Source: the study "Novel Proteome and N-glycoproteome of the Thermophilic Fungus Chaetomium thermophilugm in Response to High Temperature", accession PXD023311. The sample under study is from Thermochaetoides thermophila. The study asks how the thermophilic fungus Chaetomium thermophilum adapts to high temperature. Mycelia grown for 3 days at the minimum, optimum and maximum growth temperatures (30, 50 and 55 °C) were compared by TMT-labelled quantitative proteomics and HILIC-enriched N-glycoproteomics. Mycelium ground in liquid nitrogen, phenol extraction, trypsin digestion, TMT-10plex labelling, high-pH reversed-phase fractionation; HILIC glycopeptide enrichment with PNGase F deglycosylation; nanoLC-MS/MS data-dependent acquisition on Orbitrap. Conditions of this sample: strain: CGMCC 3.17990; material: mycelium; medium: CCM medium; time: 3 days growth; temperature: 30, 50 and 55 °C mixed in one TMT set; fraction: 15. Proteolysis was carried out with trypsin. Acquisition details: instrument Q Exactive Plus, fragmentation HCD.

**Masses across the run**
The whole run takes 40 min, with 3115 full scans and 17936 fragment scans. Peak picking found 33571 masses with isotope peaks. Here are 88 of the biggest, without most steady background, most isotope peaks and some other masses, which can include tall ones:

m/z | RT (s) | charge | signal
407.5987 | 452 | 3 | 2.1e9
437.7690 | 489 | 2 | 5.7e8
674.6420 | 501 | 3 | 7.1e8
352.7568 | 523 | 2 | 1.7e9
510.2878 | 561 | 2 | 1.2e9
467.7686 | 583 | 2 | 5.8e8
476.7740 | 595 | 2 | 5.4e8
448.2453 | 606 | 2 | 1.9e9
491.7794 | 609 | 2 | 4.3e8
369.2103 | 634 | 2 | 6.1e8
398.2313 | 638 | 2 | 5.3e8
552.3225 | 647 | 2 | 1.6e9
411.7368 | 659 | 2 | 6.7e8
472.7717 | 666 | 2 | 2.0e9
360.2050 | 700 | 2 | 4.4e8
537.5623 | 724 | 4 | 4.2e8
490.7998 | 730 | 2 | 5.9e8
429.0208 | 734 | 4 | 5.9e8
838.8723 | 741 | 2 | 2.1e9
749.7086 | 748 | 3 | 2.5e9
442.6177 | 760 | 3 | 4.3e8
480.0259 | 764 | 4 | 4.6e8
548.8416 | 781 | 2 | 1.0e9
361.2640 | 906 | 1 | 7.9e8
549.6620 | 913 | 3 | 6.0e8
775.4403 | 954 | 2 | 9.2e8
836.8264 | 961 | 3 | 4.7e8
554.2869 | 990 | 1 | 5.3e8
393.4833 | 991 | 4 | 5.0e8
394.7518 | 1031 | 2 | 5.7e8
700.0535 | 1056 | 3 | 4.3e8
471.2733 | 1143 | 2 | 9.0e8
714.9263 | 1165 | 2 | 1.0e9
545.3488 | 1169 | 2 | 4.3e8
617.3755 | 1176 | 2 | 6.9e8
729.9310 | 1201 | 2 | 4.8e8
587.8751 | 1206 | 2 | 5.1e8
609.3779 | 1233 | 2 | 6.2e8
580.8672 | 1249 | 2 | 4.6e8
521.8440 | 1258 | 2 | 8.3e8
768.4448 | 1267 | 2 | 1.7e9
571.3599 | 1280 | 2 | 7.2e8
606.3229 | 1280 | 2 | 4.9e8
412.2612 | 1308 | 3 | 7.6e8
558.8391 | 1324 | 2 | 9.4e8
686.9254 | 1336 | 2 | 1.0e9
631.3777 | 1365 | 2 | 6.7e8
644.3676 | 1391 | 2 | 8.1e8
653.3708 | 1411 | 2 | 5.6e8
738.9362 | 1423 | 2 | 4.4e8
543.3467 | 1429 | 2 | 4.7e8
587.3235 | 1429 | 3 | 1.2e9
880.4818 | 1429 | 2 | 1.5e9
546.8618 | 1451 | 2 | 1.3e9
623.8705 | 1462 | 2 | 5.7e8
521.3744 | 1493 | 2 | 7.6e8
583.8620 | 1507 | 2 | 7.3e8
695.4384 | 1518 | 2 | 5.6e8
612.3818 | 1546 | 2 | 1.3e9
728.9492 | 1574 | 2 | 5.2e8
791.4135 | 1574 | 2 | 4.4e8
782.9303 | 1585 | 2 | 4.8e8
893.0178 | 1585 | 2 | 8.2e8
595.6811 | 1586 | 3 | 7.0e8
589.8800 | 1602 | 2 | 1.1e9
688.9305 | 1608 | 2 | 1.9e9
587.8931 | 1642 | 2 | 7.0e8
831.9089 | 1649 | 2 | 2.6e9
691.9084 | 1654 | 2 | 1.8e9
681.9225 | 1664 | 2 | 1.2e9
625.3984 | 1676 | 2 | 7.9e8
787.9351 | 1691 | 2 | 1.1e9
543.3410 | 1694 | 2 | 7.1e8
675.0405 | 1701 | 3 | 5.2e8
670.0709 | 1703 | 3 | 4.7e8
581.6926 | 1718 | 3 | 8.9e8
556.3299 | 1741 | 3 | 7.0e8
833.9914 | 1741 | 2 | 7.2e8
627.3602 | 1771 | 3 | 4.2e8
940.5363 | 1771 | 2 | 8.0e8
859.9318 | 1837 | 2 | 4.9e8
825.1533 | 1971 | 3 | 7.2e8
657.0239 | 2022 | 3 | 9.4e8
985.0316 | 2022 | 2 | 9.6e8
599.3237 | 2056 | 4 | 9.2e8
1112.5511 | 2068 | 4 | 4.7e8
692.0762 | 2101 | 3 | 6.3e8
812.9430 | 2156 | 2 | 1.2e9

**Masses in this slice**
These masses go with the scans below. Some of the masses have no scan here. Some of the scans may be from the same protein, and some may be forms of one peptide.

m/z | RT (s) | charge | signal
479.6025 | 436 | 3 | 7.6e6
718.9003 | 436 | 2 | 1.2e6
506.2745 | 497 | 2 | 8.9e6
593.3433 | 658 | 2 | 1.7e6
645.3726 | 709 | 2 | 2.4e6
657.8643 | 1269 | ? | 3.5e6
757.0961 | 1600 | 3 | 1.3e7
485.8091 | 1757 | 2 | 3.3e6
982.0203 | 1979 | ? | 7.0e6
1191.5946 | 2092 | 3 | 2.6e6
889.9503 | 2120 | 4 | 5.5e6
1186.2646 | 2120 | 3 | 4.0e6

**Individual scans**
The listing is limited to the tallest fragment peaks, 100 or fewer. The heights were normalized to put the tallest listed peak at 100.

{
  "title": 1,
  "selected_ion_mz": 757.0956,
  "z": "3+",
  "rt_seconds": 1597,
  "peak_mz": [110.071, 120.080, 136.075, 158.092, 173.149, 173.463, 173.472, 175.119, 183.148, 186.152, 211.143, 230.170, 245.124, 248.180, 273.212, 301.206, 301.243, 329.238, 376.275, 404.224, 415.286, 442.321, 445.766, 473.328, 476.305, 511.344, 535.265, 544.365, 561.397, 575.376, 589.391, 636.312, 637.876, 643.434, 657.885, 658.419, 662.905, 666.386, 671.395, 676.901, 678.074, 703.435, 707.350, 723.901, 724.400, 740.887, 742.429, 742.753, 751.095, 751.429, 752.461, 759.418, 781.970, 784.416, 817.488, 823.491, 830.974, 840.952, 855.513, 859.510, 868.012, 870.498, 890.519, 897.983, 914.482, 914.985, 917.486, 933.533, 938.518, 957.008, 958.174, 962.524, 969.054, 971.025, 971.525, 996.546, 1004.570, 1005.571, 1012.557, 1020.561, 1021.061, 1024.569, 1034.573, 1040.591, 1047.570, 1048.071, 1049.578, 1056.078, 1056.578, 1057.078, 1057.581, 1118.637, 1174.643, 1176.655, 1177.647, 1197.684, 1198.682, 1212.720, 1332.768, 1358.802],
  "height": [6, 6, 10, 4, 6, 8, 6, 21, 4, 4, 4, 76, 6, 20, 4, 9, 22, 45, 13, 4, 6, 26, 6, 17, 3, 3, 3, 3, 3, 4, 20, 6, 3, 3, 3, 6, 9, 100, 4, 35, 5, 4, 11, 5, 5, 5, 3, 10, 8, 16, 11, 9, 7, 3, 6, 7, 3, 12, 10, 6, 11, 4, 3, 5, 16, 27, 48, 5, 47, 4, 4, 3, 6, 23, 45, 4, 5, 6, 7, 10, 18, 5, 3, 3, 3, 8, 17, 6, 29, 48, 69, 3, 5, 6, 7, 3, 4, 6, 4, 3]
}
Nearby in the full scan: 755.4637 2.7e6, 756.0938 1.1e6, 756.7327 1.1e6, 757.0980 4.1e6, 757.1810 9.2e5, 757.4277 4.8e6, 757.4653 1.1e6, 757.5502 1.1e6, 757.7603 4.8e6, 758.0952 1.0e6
Peak assignments:
175.12 → y1
404.22 → y4
535.27 → y5
636.31 → y6
707.35 → y7
917.49 → y9
637.88 → y10++
666.39 → y11++
723.90 → y12++
759.42 → y13++
840.95 → y14++
914.48 → y15++
971.03 → y16++
329.24 → b1
442.32 → b2
589.39 → b3
752.46 → b4
823.49 → b5
938.52 → b6
676.90 → b8++
781.97 → b10++
817.49 → b11++
868.01 → b12++
933.53 → b13++
969.05 → b14++
1004.57 → b15++
158.09 → y1-NH3
245.12 → y2-NH3
301.24 → a1
561.40 → a3
751.10 → precursor-H2O+++
751.43 → precursor-NH3+++
183.15 → int PL-CO
211.14 → int PL
415.29 → int GK[TMT6plex]
120.08 → imm(F)
136.08 → imm(Y)
230.17 → cleaved tag
724.40 → y12++ isotope
914.99 → y15++ isotope
971.53 → y16++ isotope
Proposed sequence: [TMT6plex]-VIFYADGK[TMT6plex]PLATMAASR (confidence 0.99)
From: GH16 domain-containing protein (CTHT_0023010, G0S4P0, Chaetomium thermophilum)

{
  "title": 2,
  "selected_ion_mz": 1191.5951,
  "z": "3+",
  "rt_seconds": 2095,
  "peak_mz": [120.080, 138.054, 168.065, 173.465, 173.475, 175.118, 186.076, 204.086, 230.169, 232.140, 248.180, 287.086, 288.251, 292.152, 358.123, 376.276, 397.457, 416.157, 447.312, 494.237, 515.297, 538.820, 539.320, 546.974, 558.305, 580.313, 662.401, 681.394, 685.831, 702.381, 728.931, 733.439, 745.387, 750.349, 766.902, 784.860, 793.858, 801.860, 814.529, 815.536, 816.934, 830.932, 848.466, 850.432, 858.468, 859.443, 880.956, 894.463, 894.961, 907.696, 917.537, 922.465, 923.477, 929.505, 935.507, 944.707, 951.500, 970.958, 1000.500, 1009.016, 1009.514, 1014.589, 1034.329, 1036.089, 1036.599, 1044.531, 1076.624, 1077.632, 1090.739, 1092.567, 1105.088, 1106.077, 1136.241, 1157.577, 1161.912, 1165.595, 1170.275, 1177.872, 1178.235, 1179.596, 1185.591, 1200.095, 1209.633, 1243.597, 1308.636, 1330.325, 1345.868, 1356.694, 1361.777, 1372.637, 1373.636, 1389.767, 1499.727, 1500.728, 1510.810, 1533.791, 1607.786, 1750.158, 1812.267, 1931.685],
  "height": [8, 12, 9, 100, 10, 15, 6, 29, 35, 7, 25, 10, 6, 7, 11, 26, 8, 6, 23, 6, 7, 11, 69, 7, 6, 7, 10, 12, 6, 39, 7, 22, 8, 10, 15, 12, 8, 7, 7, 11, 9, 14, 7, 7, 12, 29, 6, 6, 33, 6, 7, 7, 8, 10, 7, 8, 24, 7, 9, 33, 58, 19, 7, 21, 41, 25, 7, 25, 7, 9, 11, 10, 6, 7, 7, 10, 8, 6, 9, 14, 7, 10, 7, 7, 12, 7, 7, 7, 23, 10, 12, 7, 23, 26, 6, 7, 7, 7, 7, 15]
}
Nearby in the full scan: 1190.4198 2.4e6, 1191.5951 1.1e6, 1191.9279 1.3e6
Peak assignments:
175.12 → y1
494.24 → y4
922.47 → y8
1243.60 → y11
1372.64 → y12
815.54 → b3
1077.63 → b5
539.32 → b5++
702.38 → b8++
766.90 → b9++
830.93 → b10++
859.44 → b11++
894.96 → b12++
951.50 → b13++
1009.02 → b14++
1044.53 → b15++
1165.60 → b17++
745.39 → y7-CH4SO
858.47 → y8-CH4SO
929.51 → y9-CH4SO
1179.60 → y11-CH4SO
1308.64 → y12-CH4SO
1607.79 → y15-CH4SO
850.43 → b11-H2O++
1000.50 → b14-NH3++
1092.57 → b16-NH3++
1185.59 → precursor-H2O+++
120.08 → imm(F)
230.17 → cleaved tag
1009.51 → b14++ isotope
1373.64 → y12 isotope
Proposed sequence: [TMT6plex]-LK[TMT6plex]DFDPNDEQGALDAIESYALSIDM[Oxidation]TAR (confidence 0.99)
From: Fumarylacetoacetase-like C-terminal domain-containing protein (CTHT_0056680, G0SCC0, Chaetomium thermophilum)

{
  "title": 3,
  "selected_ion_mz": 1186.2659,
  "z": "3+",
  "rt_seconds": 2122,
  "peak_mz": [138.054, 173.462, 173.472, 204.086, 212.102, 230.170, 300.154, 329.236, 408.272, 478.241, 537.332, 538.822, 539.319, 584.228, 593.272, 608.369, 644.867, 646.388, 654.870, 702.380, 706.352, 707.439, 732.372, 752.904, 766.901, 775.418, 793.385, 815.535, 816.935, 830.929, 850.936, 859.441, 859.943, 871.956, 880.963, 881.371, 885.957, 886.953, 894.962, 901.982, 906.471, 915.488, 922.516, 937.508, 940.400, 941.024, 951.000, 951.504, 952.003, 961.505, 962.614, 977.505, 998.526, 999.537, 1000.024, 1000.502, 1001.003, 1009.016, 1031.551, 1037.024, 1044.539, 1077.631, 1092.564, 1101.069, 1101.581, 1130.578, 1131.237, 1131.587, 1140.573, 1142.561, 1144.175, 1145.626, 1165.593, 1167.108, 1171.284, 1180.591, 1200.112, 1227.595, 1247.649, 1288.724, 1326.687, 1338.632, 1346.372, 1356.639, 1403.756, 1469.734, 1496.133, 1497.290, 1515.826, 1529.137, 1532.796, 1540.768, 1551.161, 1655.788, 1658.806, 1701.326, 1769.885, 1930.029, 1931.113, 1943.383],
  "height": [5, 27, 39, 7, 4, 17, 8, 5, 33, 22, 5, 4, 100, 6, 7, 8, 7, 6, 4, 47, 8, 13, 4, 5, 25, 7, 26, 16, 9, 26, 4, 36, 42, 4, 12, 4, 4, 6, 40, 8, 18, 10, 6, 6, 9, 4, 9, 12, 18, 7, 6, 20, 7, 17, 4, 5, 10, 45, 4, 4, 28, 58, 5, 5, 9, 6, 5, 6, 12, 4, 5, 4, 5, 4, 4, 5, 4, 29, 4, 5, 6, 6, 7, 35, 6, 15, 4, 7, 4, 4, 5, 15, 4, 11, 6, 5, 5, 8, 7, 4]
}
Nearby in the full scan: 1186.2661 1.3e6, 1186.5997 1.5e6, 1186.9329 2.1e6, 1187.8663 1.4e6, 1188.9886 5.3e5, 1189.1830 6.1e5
Compared with scan 2, the neutral mass is about 15.99 Da lighter. The peaks in common include scan 2's b9++, b10++, b11++, b12++, b13++, b14++, b15++ and b17++. Shifted by that mass: that scan's y4 to 478.24, y8 to 906.47, y11 to 1227.60, y12 to 1356.64.
Peak assignments:
478.24 → y4
593.27 → y5
706.35 → y6
793.39 → y7
906.47 → y8
977.51 → y9
1140.57 → y10
1227.60 → y11
1356.64 → y12
1469.73 → y13
1540.77 → y14
1655.79 → y15
815.54 → b3
408.27 → b3++
962.61 → b4
1077.63 → b5
539.32 → b5++
1288.72 → b7
644.87 → b7++
1403.76 → b8
702.38 → b8++
1532.80 → b9
766.90 → b9++
830.93 → b10++
859.44 → b11++
894.96 → b12++
951.50 → b13++
1009.02 → b14++
1044.54 → b15++
1101.07 → b16++
1165.59 → b17++
1338.63 → y12-H2O
850.94 → b11-NH3++
885.96 → b12-H2O++
1000.50 → b14-NH3++
1092.56 → b16-NH3++
1200.11 → b18-H2O++
1180.59 → precursor-NH3+++
212.10 → int PN
300.15 → int ALD
584.23 → int PNDEQ
230.17 → cleaved tag
859.94 → b11++ isotope
952.00 → b13++ isotope
1001.00 → b14-NH3++ isotope
Proposed sequence: [TMT6plex]-LK[TMT6plex]DFDPNDEQGALDAIESYALSIDMTAR (confidence 0.99)
From: Fumarylacetoacetase-like C-terminal domain-containing protein (CTHT_0056680, G0SCC0, Chaetomium thermophilum)

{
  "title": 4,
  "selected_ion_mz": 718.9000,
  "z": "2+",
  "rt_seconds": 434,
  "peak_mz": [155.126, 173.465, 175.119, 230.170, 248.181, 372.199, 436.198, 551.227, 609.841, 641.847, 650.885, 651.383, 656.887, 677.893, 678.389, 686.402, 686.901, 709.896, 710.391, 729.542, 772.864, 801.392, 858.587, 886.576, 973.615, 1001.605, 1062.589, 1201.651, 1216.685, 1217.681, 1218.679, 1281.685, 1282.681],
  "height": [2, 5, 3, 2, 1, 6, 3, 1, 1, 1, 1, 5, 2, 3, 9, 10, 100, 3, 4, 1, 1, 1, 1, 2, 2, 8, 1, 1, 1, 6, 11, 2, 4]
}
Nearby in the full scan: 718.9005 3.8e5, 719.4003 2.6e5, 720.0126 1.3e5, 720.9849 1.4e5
Peak assignments:
175.12 → y1
436.20 → y3
551.23 → y4
886.58 → b4
1001.61 → b5
372.20 → y3-CH4SO
729.54 → a3
858.59 → a4
973.62 → a5
686.90 → precursor-CH4SO++
709.90 → precursor-H2O++
710.39 → precursor-NH3++
230.17 → cleaved tag
Proposed sequence: [TMT6plex]-AK[TMT6plex]VEDM[Oxidation]NR (confidence 0.90)
From: 60S ribosomal protein L36 (CTHT_0066200, G0SGG0, Chaetomium thermophilum)

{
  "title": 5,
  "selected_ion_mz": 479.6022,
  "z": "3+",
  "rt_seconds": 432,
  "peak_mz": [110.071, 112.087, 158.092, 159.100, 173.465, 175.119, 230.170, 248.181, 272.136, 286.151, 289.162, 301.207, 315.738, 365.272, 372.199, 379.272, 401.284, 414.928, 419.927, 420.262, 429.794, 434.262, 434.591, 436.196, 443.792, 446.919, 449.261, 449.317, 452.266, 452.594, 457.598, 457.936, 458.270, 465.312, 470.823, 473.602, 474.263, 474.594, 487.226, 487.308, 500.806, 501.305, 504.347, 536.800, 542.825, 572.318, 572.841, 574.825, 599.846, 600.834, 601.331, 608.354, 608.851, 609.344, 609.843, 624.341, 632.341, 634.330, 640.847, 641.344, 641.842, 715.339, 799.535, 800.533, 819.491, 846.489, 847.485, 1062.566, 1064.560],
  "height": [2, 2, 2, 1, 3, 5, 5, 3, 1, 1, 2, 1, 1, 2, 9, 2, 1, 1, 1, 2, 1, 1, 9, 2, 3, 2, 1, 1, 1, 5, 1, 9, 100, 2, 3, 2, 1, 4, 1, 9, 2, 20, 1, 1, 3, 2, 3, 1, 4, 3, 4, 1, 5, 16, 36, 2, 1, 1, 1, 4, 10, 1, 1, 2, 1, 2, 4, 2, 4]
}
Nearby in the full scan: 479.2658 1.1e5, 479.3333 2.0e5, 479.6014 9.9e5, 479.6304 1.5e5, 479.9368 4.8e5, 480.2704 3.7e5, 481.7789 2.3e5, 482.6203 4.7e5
Peak assignments:
175.12 → y1
289.16 → y2
436.20 → y3
301.21 → b1
379.27 → b3++
443.79 → b4++
501.31 → b5++
574.83 → b6++
158.09 → y1-NH3
272.14 → y2-NH3
372.20 → y3-CH4SO
487.23 → y4-CH4SO
715.34 → y6-CH4SO
458.27 → precursor-CH4SO+++
473.60 → precursor-H2O+++
112.09 → imm(R-NH3)
230.17 → cleaved tag
Proposed sequence: [TMT6plex]-AK[TMT6plex]VEDM[Oxidation]NR (confidence 0.90)
From: 60S ribosomal protein L36 (CTHT_0066200, G0SGG0, Chaetomium thermophilum)

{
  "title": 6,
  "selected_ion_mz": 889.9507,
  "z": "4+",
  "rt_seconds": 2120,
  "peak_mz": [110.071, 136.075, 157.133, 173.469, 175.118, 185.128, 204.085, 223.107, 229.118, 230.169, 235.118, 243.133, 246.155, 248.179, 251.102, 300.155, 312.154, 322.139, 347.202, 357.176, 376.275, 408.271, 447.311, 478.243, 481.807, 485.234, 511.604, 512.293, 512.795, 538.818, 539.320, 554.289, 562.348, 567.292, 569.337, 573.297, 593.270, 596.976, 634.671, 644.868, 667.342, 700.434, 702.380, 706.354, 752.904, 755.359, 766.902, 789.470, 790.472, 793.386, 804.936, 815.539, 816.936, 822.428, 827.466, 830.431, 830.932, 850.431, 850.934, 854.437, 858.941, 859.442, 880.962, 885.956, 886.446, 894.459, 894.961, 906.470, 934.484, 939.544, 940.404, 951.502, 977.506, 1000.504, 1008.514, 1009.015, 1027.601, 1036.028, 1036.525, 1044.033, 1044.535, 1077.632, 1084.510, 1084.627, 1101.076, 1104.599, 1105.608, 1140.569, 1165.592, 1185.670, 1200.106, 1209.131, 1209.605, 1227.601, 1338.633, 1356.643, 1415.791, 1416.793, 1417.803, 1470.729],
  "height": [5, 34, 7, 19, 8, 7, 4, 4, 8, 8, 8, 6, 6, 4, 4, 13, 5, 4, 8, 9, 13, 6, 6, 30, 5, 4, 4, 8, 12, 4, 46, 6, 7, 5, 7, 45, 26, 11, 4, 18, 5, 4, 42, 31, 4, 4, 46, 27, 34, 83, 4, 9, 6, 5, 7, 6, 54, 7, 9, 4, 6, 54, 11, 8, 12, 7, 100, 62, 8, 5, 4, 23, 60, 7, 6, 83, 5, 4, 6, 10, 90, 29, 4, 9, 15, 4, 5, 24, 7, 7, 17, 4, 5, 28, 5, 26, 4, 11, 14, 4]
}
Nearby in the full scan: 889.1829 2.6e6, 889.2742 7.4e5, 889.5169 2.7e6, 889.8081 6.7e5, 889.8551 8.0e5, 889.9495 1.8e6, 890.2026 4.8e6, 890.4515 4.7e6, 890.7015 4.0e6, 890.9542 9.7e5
The same neutral mass as scan 3, in a different charge state and at about the same time. Recurring here: scan 3's y5, y6, y7, y8, y9, y10, y11 and y12.
Peak assignments:
175.12 → y1
246.16 → y2
347.20 → y3
478.24 → y4
593.27 → y5
706.35 → y6
793.39 → y7
906.47 → y8
977.51 → y9
1140.57 → y10
1227.60 → y11
1356.64 → y12
815.54 → b3
408.27 → b3++
481.81 → b4++
1077.63 → b5
539.32 → b5++
644.87 → b7++
702.38 → b8++
766.90 → b9++
830.93 → b10++
859.44 → b11++
894.96 → b12++
951.50 → b13++
1009.02 → b14++
1044.54 → b15++
1101.08 → b16++
1165.59 → b17++
1338.63 → y12-H2O
850.43 → b11-H2O++
850.93 → b11-NH3++
885.96 → b12-H2O++
886.45 → b12-NH3++
1000.50 → b14-NH3++
1036.03 → b15-NH3++
1200.11 → b18-H2O++
157.13 → int AL-CO
185.13 → int AL
223.11 → int SY-CO
229.12 → int LD
243.13 → int IE
251.10 → int SY
300.16 → int ALD
322.14 → int SYA
357.18 → int GALD
136.08 → imm(Y)
230.17 → cleaved tag
1036.53 → b15-NH3++ isotope
Proposed sequence: [TMT6plex]-LK[TMT6plex]DFDPNDEQGALDAIESYALSIDMTAR (confidence 0.99)
From: Fumarylacetoacetase-like C-terminal domain-containing protein (CTHT_0056680, G0SCC0, Chaetomium thermophilum)

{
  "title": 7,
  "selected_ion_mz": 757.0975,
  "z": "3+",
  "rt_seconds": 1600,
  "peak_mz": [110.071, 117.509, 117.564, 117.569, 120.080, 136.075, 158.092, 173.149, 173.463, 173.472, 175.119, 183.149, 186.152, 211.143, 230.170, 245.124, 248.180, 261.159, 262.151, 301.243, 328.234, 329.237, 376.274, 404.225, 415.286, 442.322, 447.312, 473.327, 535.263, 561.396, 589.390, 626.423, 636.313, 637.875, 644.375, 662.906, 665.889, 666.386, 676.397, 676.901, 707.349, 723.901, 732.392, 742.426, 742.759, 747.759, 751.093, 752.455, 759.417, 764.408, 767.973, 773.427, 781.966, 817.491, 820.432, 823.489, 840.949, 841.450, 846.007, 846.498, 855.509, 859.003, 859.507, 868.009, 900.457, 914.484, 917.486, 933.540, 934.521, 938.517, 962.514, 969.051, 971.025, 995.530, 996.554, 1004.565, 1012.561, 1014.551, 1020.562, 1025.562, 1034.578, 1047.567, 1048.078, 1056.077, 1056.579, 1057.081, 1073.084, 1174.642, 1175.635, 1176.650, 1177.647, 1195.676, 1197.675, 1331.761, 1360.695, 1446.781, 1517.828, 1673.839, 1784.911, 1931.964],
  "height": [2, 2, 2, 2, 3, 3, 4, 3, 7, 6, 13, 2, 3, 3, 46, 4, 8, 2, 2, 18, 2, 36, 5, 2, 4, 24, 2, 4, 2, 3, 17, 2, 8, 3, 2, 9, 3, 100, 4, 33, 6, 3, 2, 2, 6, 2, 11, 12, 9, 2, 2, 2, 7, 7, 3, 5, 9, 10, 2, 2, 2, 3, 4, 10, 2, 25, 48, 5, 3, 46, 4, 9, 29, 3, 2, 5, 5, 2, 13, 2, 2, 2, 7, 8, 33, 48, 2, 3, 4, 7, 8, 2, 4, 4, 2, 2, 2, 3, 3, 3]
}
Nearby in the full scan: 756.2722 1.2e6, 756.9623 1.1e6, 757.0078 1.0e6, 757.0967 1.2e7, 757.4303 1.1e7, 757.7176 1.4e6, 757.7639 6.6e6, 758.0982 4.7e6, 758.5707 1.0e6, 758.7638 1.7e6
The same precursor as scan 1 and at about the same time. Shared peaks include scan 1's y9, y10++, y11++, y12++, y13++, y14++, y15++ and y16++.
Peak assignments:
175.12 → y1
262.15 → y2
404.23 → y4
535.26 → y5
636.31 → y6
707.35 → y7
820.43 → y8
917.49 → y9
637.88 → y10++
1331.76 → y11
666.39 → y11++
1446.78 → y12
723.90 → y12++
1517.83 → y13
759.42 → y13++
840.95 → y14++
914.48 → y15++
971.03 → y16++
329.24 → b1
442.32 → b2
589.39 → b3
752.46 → b4
823.49 → b5
938.52 → b6
995.53 → b7
676.90 → b8++
781.97 → b10++
817.49 → b11++
868.01 → b12++
933.54 → b13++
969.05 → b14++
1004.57 → b15++
1048.08 → b16++
158.09 → y1-NH3
245.12 → y2-NH3
900.46 → y9-NH3
962.51 → y16-NH3++
859.00 → b12-H2O++
301.24 → a1
561.40 → a3
751.09 → precursor-H2O+++
183.15 → int PL-CO
211.14 → int PL
261.16 → int IF
415.29 → int GK[TMT6plex]
120.08 → imm(F)
136.08 → imm(Y)
230.17 → cleaved tag
841.45 → y14++ isotope
859.51 → b12-H2O++ isotope
Proposed sequence: [TMT6plex]-VIFYADGK[TMT6plex]PLATMAASR (confidence 0.99)
From: GH16 domain-containing protein (CTHT_0023010, G0S4P0, Chaetomium thermophilum)

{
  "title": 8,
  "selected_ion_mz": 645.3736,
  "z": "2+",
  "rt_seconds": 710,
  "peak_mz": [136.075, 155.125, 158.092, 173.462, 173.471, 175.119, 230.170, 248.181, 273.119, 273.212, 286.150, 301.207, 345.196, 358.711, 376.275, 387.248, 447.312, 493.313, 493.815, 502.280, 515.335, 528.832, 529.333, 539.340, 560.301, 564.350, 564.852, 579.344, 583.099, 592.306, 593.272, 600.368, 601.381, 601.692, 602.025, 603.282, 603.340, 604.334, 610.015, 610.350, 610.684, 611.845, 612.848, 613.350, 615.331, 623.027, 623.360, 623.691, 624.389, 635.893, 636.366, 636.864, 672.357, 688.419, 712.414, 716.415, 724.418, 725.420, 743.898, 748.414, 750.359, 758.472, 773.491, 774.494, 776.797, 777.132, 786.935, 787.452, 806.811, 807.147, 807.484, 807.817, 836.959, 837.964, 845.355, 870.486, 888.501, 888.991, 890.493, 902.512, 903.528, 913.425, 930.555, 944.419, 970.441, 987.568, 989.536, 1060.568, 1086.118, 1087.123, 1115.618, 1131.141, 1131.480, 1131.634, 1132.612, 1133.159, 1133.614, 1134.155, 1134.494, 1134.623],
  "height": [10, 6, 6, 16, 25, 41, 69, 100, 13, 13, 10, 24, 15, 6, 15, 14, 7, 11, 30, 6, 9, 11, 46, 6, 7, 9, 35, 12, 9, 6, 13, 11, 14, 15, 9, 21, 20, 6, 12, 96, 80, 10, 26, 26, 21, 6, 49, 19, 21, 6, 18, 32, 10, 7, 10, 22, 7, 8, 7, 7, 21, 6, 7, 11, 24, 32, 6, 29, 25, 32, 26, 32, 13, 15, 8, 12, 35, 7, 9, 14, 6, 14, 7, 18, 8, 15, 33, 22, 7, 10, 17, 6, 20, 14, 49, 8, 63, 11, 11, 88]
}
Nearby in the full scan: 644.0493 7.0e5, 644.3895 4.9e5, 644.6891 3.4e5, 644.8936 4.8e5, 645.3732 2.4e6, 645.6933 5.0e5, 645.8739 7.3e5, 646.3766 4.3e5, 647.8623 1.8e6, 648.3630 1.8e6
Peak assignments:
175.12 → y1
902.51 → y8
989.54 → y9
301.21 → b1
502.28 → b3
716.42 → b5
787.45 → b6
888.50 → b7
987.57 → b8
1115.62 → b9
158.09 → y1-NH3
286.15 → y2-NH3
870.49 → b7-H2O
273.21 → a1
688.42 → a5
636.37 → precursor-H2O++
636.86 → precursor-NH3++
230.17 → cleaved tag
Proposed sequence: [TMT6plex]-ASNTLATVQR (confidence 0.99)
From: Autophagy-related protein 11 (CTHT_0010290, G0S0K0, Chaetomium thermophilum)

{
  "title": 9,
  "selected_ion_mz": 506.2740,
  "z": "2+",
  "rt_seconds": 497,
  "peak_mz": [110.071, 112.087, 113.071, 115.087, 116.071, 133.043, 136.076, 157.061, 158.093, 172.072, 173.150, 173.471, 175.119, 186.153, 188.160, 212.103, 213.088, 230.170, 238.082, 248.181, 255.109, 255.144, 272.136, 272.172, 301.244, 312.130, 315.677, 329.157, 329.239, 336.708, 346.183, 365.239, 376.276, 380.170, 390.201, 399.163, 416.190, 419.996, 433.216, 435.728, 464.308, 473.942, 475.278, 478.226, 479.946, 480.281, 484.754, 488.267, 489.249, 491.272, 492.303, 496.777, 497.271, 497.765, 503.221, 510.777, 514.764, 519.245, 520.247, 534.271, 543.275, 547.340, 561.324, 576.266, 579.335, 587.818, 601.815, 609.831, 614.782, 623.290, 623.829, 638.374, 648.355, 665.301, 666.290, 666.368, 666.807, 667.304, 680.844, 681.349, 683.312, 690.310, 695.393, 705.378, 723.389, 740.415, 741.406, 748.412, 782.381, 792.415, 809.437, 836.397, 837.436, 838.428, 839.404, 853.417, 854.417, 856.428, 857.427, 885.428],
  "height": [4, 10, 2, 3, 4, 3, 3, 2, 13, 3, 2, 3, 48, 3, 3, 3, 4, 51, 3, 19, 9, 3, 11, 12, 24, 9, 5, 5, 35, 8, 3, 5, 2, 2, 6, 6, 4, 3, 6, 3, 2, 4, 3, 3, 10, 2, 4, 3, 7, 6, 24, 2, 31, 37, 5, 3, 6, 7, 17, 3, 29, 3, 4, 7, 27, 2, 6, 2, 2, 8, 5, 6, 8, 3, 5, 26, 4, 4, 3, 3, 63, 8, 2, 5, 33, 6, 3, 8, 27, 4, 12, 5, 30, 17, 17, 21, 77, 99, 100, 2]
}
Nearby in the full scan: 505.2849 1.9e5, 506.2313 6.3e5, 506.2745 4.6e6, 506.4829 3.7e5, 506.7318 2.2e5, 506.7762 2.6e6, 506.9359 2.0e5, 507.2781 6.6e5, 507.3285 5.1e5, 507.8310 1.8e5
Peak assignments:
175.12 → y1
346.18 → y3
433.22 → y4
520.25 → y5
683.31 → y6
329.24 → b1
492.30 → b2
579.34 → b3
666.37 → b4
723.39 → b5
837.44 → b6
158.09 → y1-NH3
272.14 → y2-NH3
329.16 → y3-NH3
416.19 → y4-NH3
503.22 → y5-NH3
665.30 → y6-H2O
666.29 → y6-NH3
561.32 → b3-H2O
648.36 → b4-H2O
705.38 → b5-H2O
301.24 → a1
464.31 → a2
638.37 → a4
695.39 → a5
809.44 → a6
497.27 → precursor-H2O++
497.77 → precursor-NH3++
112.09 → imm(R-NH3)
136.08 → imm(Y)
230.17 → cleaved tag
Proposed sequence: [TMT6plex]-VYSSGNR (confidence 0.99)
From: GH16 domain-containing protein (CTHT_0023010, G0S4P0, Chaetomium thermophilum)

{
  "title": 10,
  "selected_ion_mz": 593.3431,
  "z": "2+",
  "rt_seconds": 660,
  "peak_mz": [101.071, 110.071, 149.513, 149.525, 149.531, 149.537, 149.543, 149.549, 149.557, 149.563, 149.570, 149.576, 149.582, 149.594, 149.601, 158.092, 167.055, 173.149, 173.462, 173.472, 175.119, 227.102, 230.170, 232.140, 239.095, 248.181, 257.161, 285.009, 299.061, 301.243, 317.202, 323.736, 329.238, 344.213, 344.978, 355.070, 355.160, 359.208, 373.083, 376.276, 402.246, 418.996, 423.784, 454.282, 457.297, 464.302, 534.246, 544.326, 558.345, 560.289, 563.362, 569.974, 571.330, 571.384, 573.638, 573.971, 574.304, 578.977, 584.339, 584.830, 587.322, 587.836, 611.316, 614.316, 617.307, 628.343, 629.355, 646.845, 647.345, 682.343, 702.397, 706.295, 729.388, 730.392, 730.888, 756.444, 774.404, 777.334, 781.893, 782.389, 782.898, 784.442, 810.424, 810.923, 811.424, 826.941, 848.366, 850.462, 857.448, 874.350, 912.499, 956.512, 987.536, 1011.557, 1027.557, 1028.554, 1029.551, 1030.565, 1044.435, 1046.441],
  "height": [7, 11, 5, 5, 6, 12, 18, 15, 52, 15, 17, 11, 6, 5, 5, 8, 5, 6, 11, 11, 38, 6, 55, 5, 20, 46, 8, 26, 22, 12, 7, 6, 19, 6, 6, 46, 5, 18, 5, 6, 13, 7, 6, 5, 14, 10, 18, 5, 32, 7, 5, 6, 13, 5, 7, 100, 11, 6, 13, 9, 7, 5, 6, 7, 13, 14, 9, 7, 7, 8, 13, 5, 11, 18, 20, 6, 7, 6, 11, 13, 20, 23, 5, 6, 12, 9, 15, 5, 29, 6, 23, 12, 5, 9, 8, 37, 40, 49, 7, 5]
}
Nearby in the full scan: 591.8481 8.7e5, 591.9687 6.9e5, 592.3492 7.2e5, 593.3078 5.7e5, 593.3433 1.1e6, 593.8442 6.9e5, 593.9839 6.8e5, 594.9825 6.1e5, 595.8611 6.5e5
Peak assignments:
175.12 → y1
402.25 → y3
628.34 → y5
729.39 → y6
857.45 → y7
329.24 → b1
457.30 → b2
558.35 → b3
784.44 → b5
912.50 → b6
158.09 → y1-NH3
257.16 → y2-NH3
611.32 → y5-NH3
301.24 → a1
756.44 → a5
584.34 → precursor-H2O++
584.83 → precursor-NH3++
355.16 → int PEQ
101.07 → imm(Q)
230.17 → cleaved tag
Proposed sequence: [TMT6plex]-VQTPEQVR (confidence 0.85); else other (confidence 0.15)
From: Putative myosin type-2 heavy chain protein (CTHT_0014930, G0S1V2, Chaetomium thermophilum)

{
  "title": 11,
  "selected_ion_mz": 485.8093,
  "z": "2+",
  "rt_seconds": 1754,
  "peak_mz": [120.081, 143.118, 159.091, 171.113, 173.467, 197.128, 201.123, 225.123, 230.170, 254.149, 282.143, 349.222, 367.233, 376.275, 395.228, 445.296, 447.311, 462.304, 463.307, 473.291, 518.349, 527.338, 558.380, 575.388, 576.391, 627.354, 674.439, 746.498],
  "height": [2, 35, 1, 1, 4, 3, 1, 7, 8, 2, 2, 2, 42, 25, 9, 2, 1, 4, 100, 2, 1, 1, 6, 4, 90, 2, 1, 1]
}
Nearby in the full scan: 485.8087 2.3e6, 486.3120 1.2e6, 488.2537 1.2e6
Peak assignments:
376.28 → y1
463.31 → y2
576.39 → y3
282.14 → b3
395.23 → b4
445.30 → y2-H2O
558.38 → y3-H2O
254.15 → a3
367.23 → a4
201.12 → int LS
230.17 → cleaved tag
Proposed sequence: [Acetyl]-APALLSK[TMT6plex] (confidence 0.60); else [Acetyl]-APAILSK[TMT6plex] (confidence 0.05); else other (confidence 0.35)
The sequence fits with Ile and with Leu.
From: Hedgehog receptor-like protein (CTHT_0043300, G0SAS3, Chaetomium thermophilum), if the peptide is right

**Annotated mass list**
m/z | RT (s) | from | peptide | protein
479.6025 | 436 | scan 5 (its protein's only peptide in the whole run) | [TMT6plex]-AK[TMT6plex]VEDM[Oxidation]NR | 60S ribosomal protein L36 (G0SGG0) (rests on one peptide)
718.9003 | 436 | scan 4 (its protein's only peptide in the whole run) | [TMT6plex]-AK[TMT6plex]VEDM[Oxidation]NR | 60S ribosomal protein L36 (G0SGG0) (rests on one peptide)
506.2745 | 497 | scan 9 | [TMT6plex]-VYSSGNR | GH16 domain-containing protein (G0S4P0)
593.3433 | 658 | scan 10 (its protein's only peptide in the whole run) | [TMT6plex]-VQTPEQVR | Putative myosin type-2 heavy chain protein (G0S1V2) (rests on one peptide)
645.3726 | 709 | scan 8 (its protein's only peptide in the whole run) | [TMT6plex]-ASNTLATVQR | Autophagy-related protein 11 (G0S0K0) (rests on one peptide)
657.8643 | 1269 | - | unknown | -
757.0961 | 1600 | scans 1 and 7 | [TMT6plex]-VIFYADGK[TMT6plex]PLATMAASR | GH16 domain-containing protein (G0S4P0)
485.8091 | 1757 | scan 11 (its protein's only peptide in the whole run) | [Acetyl]-APALLSK[TMT6plex] (uncertain) | Hedgehog receptor-like protein (G0SAS3), if the peptide is right (rests on one peptide)
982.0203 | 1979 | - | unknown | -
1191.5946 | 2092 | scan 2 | [TMT6plex]-LK[TMT6plex]DFDPNDEQGALDAIESYALSIDM[Oxidation]TAR | Fumarylacetoacetase-like C-terminal domain-containing protein (G0SCC0)
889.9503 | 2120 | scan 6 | [TMT6plex]-LK[TMT6plex]DFDPNDEQGALDAIESYALSIDMTAR | Fumarylacetoacetase-like C-terminal domain-containing protein (G0SCC0)
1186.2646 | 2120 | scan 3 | [TMT6plex]-LK[TMT6plex]DFDPNDEQGALDAIESYALSIDMTAR | Fumarylacetoacetase-like C-terminal domain-containing protein (G0SCC0)

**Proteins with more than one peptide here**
- Scans 1, 7 and 9: 2 peptides of GH16 domain-containing protein (CTHT_0023010, G0S4P0, Chaetomium thermophilum). These scans cover residues 97-103 and 294-310 of its 442 residues.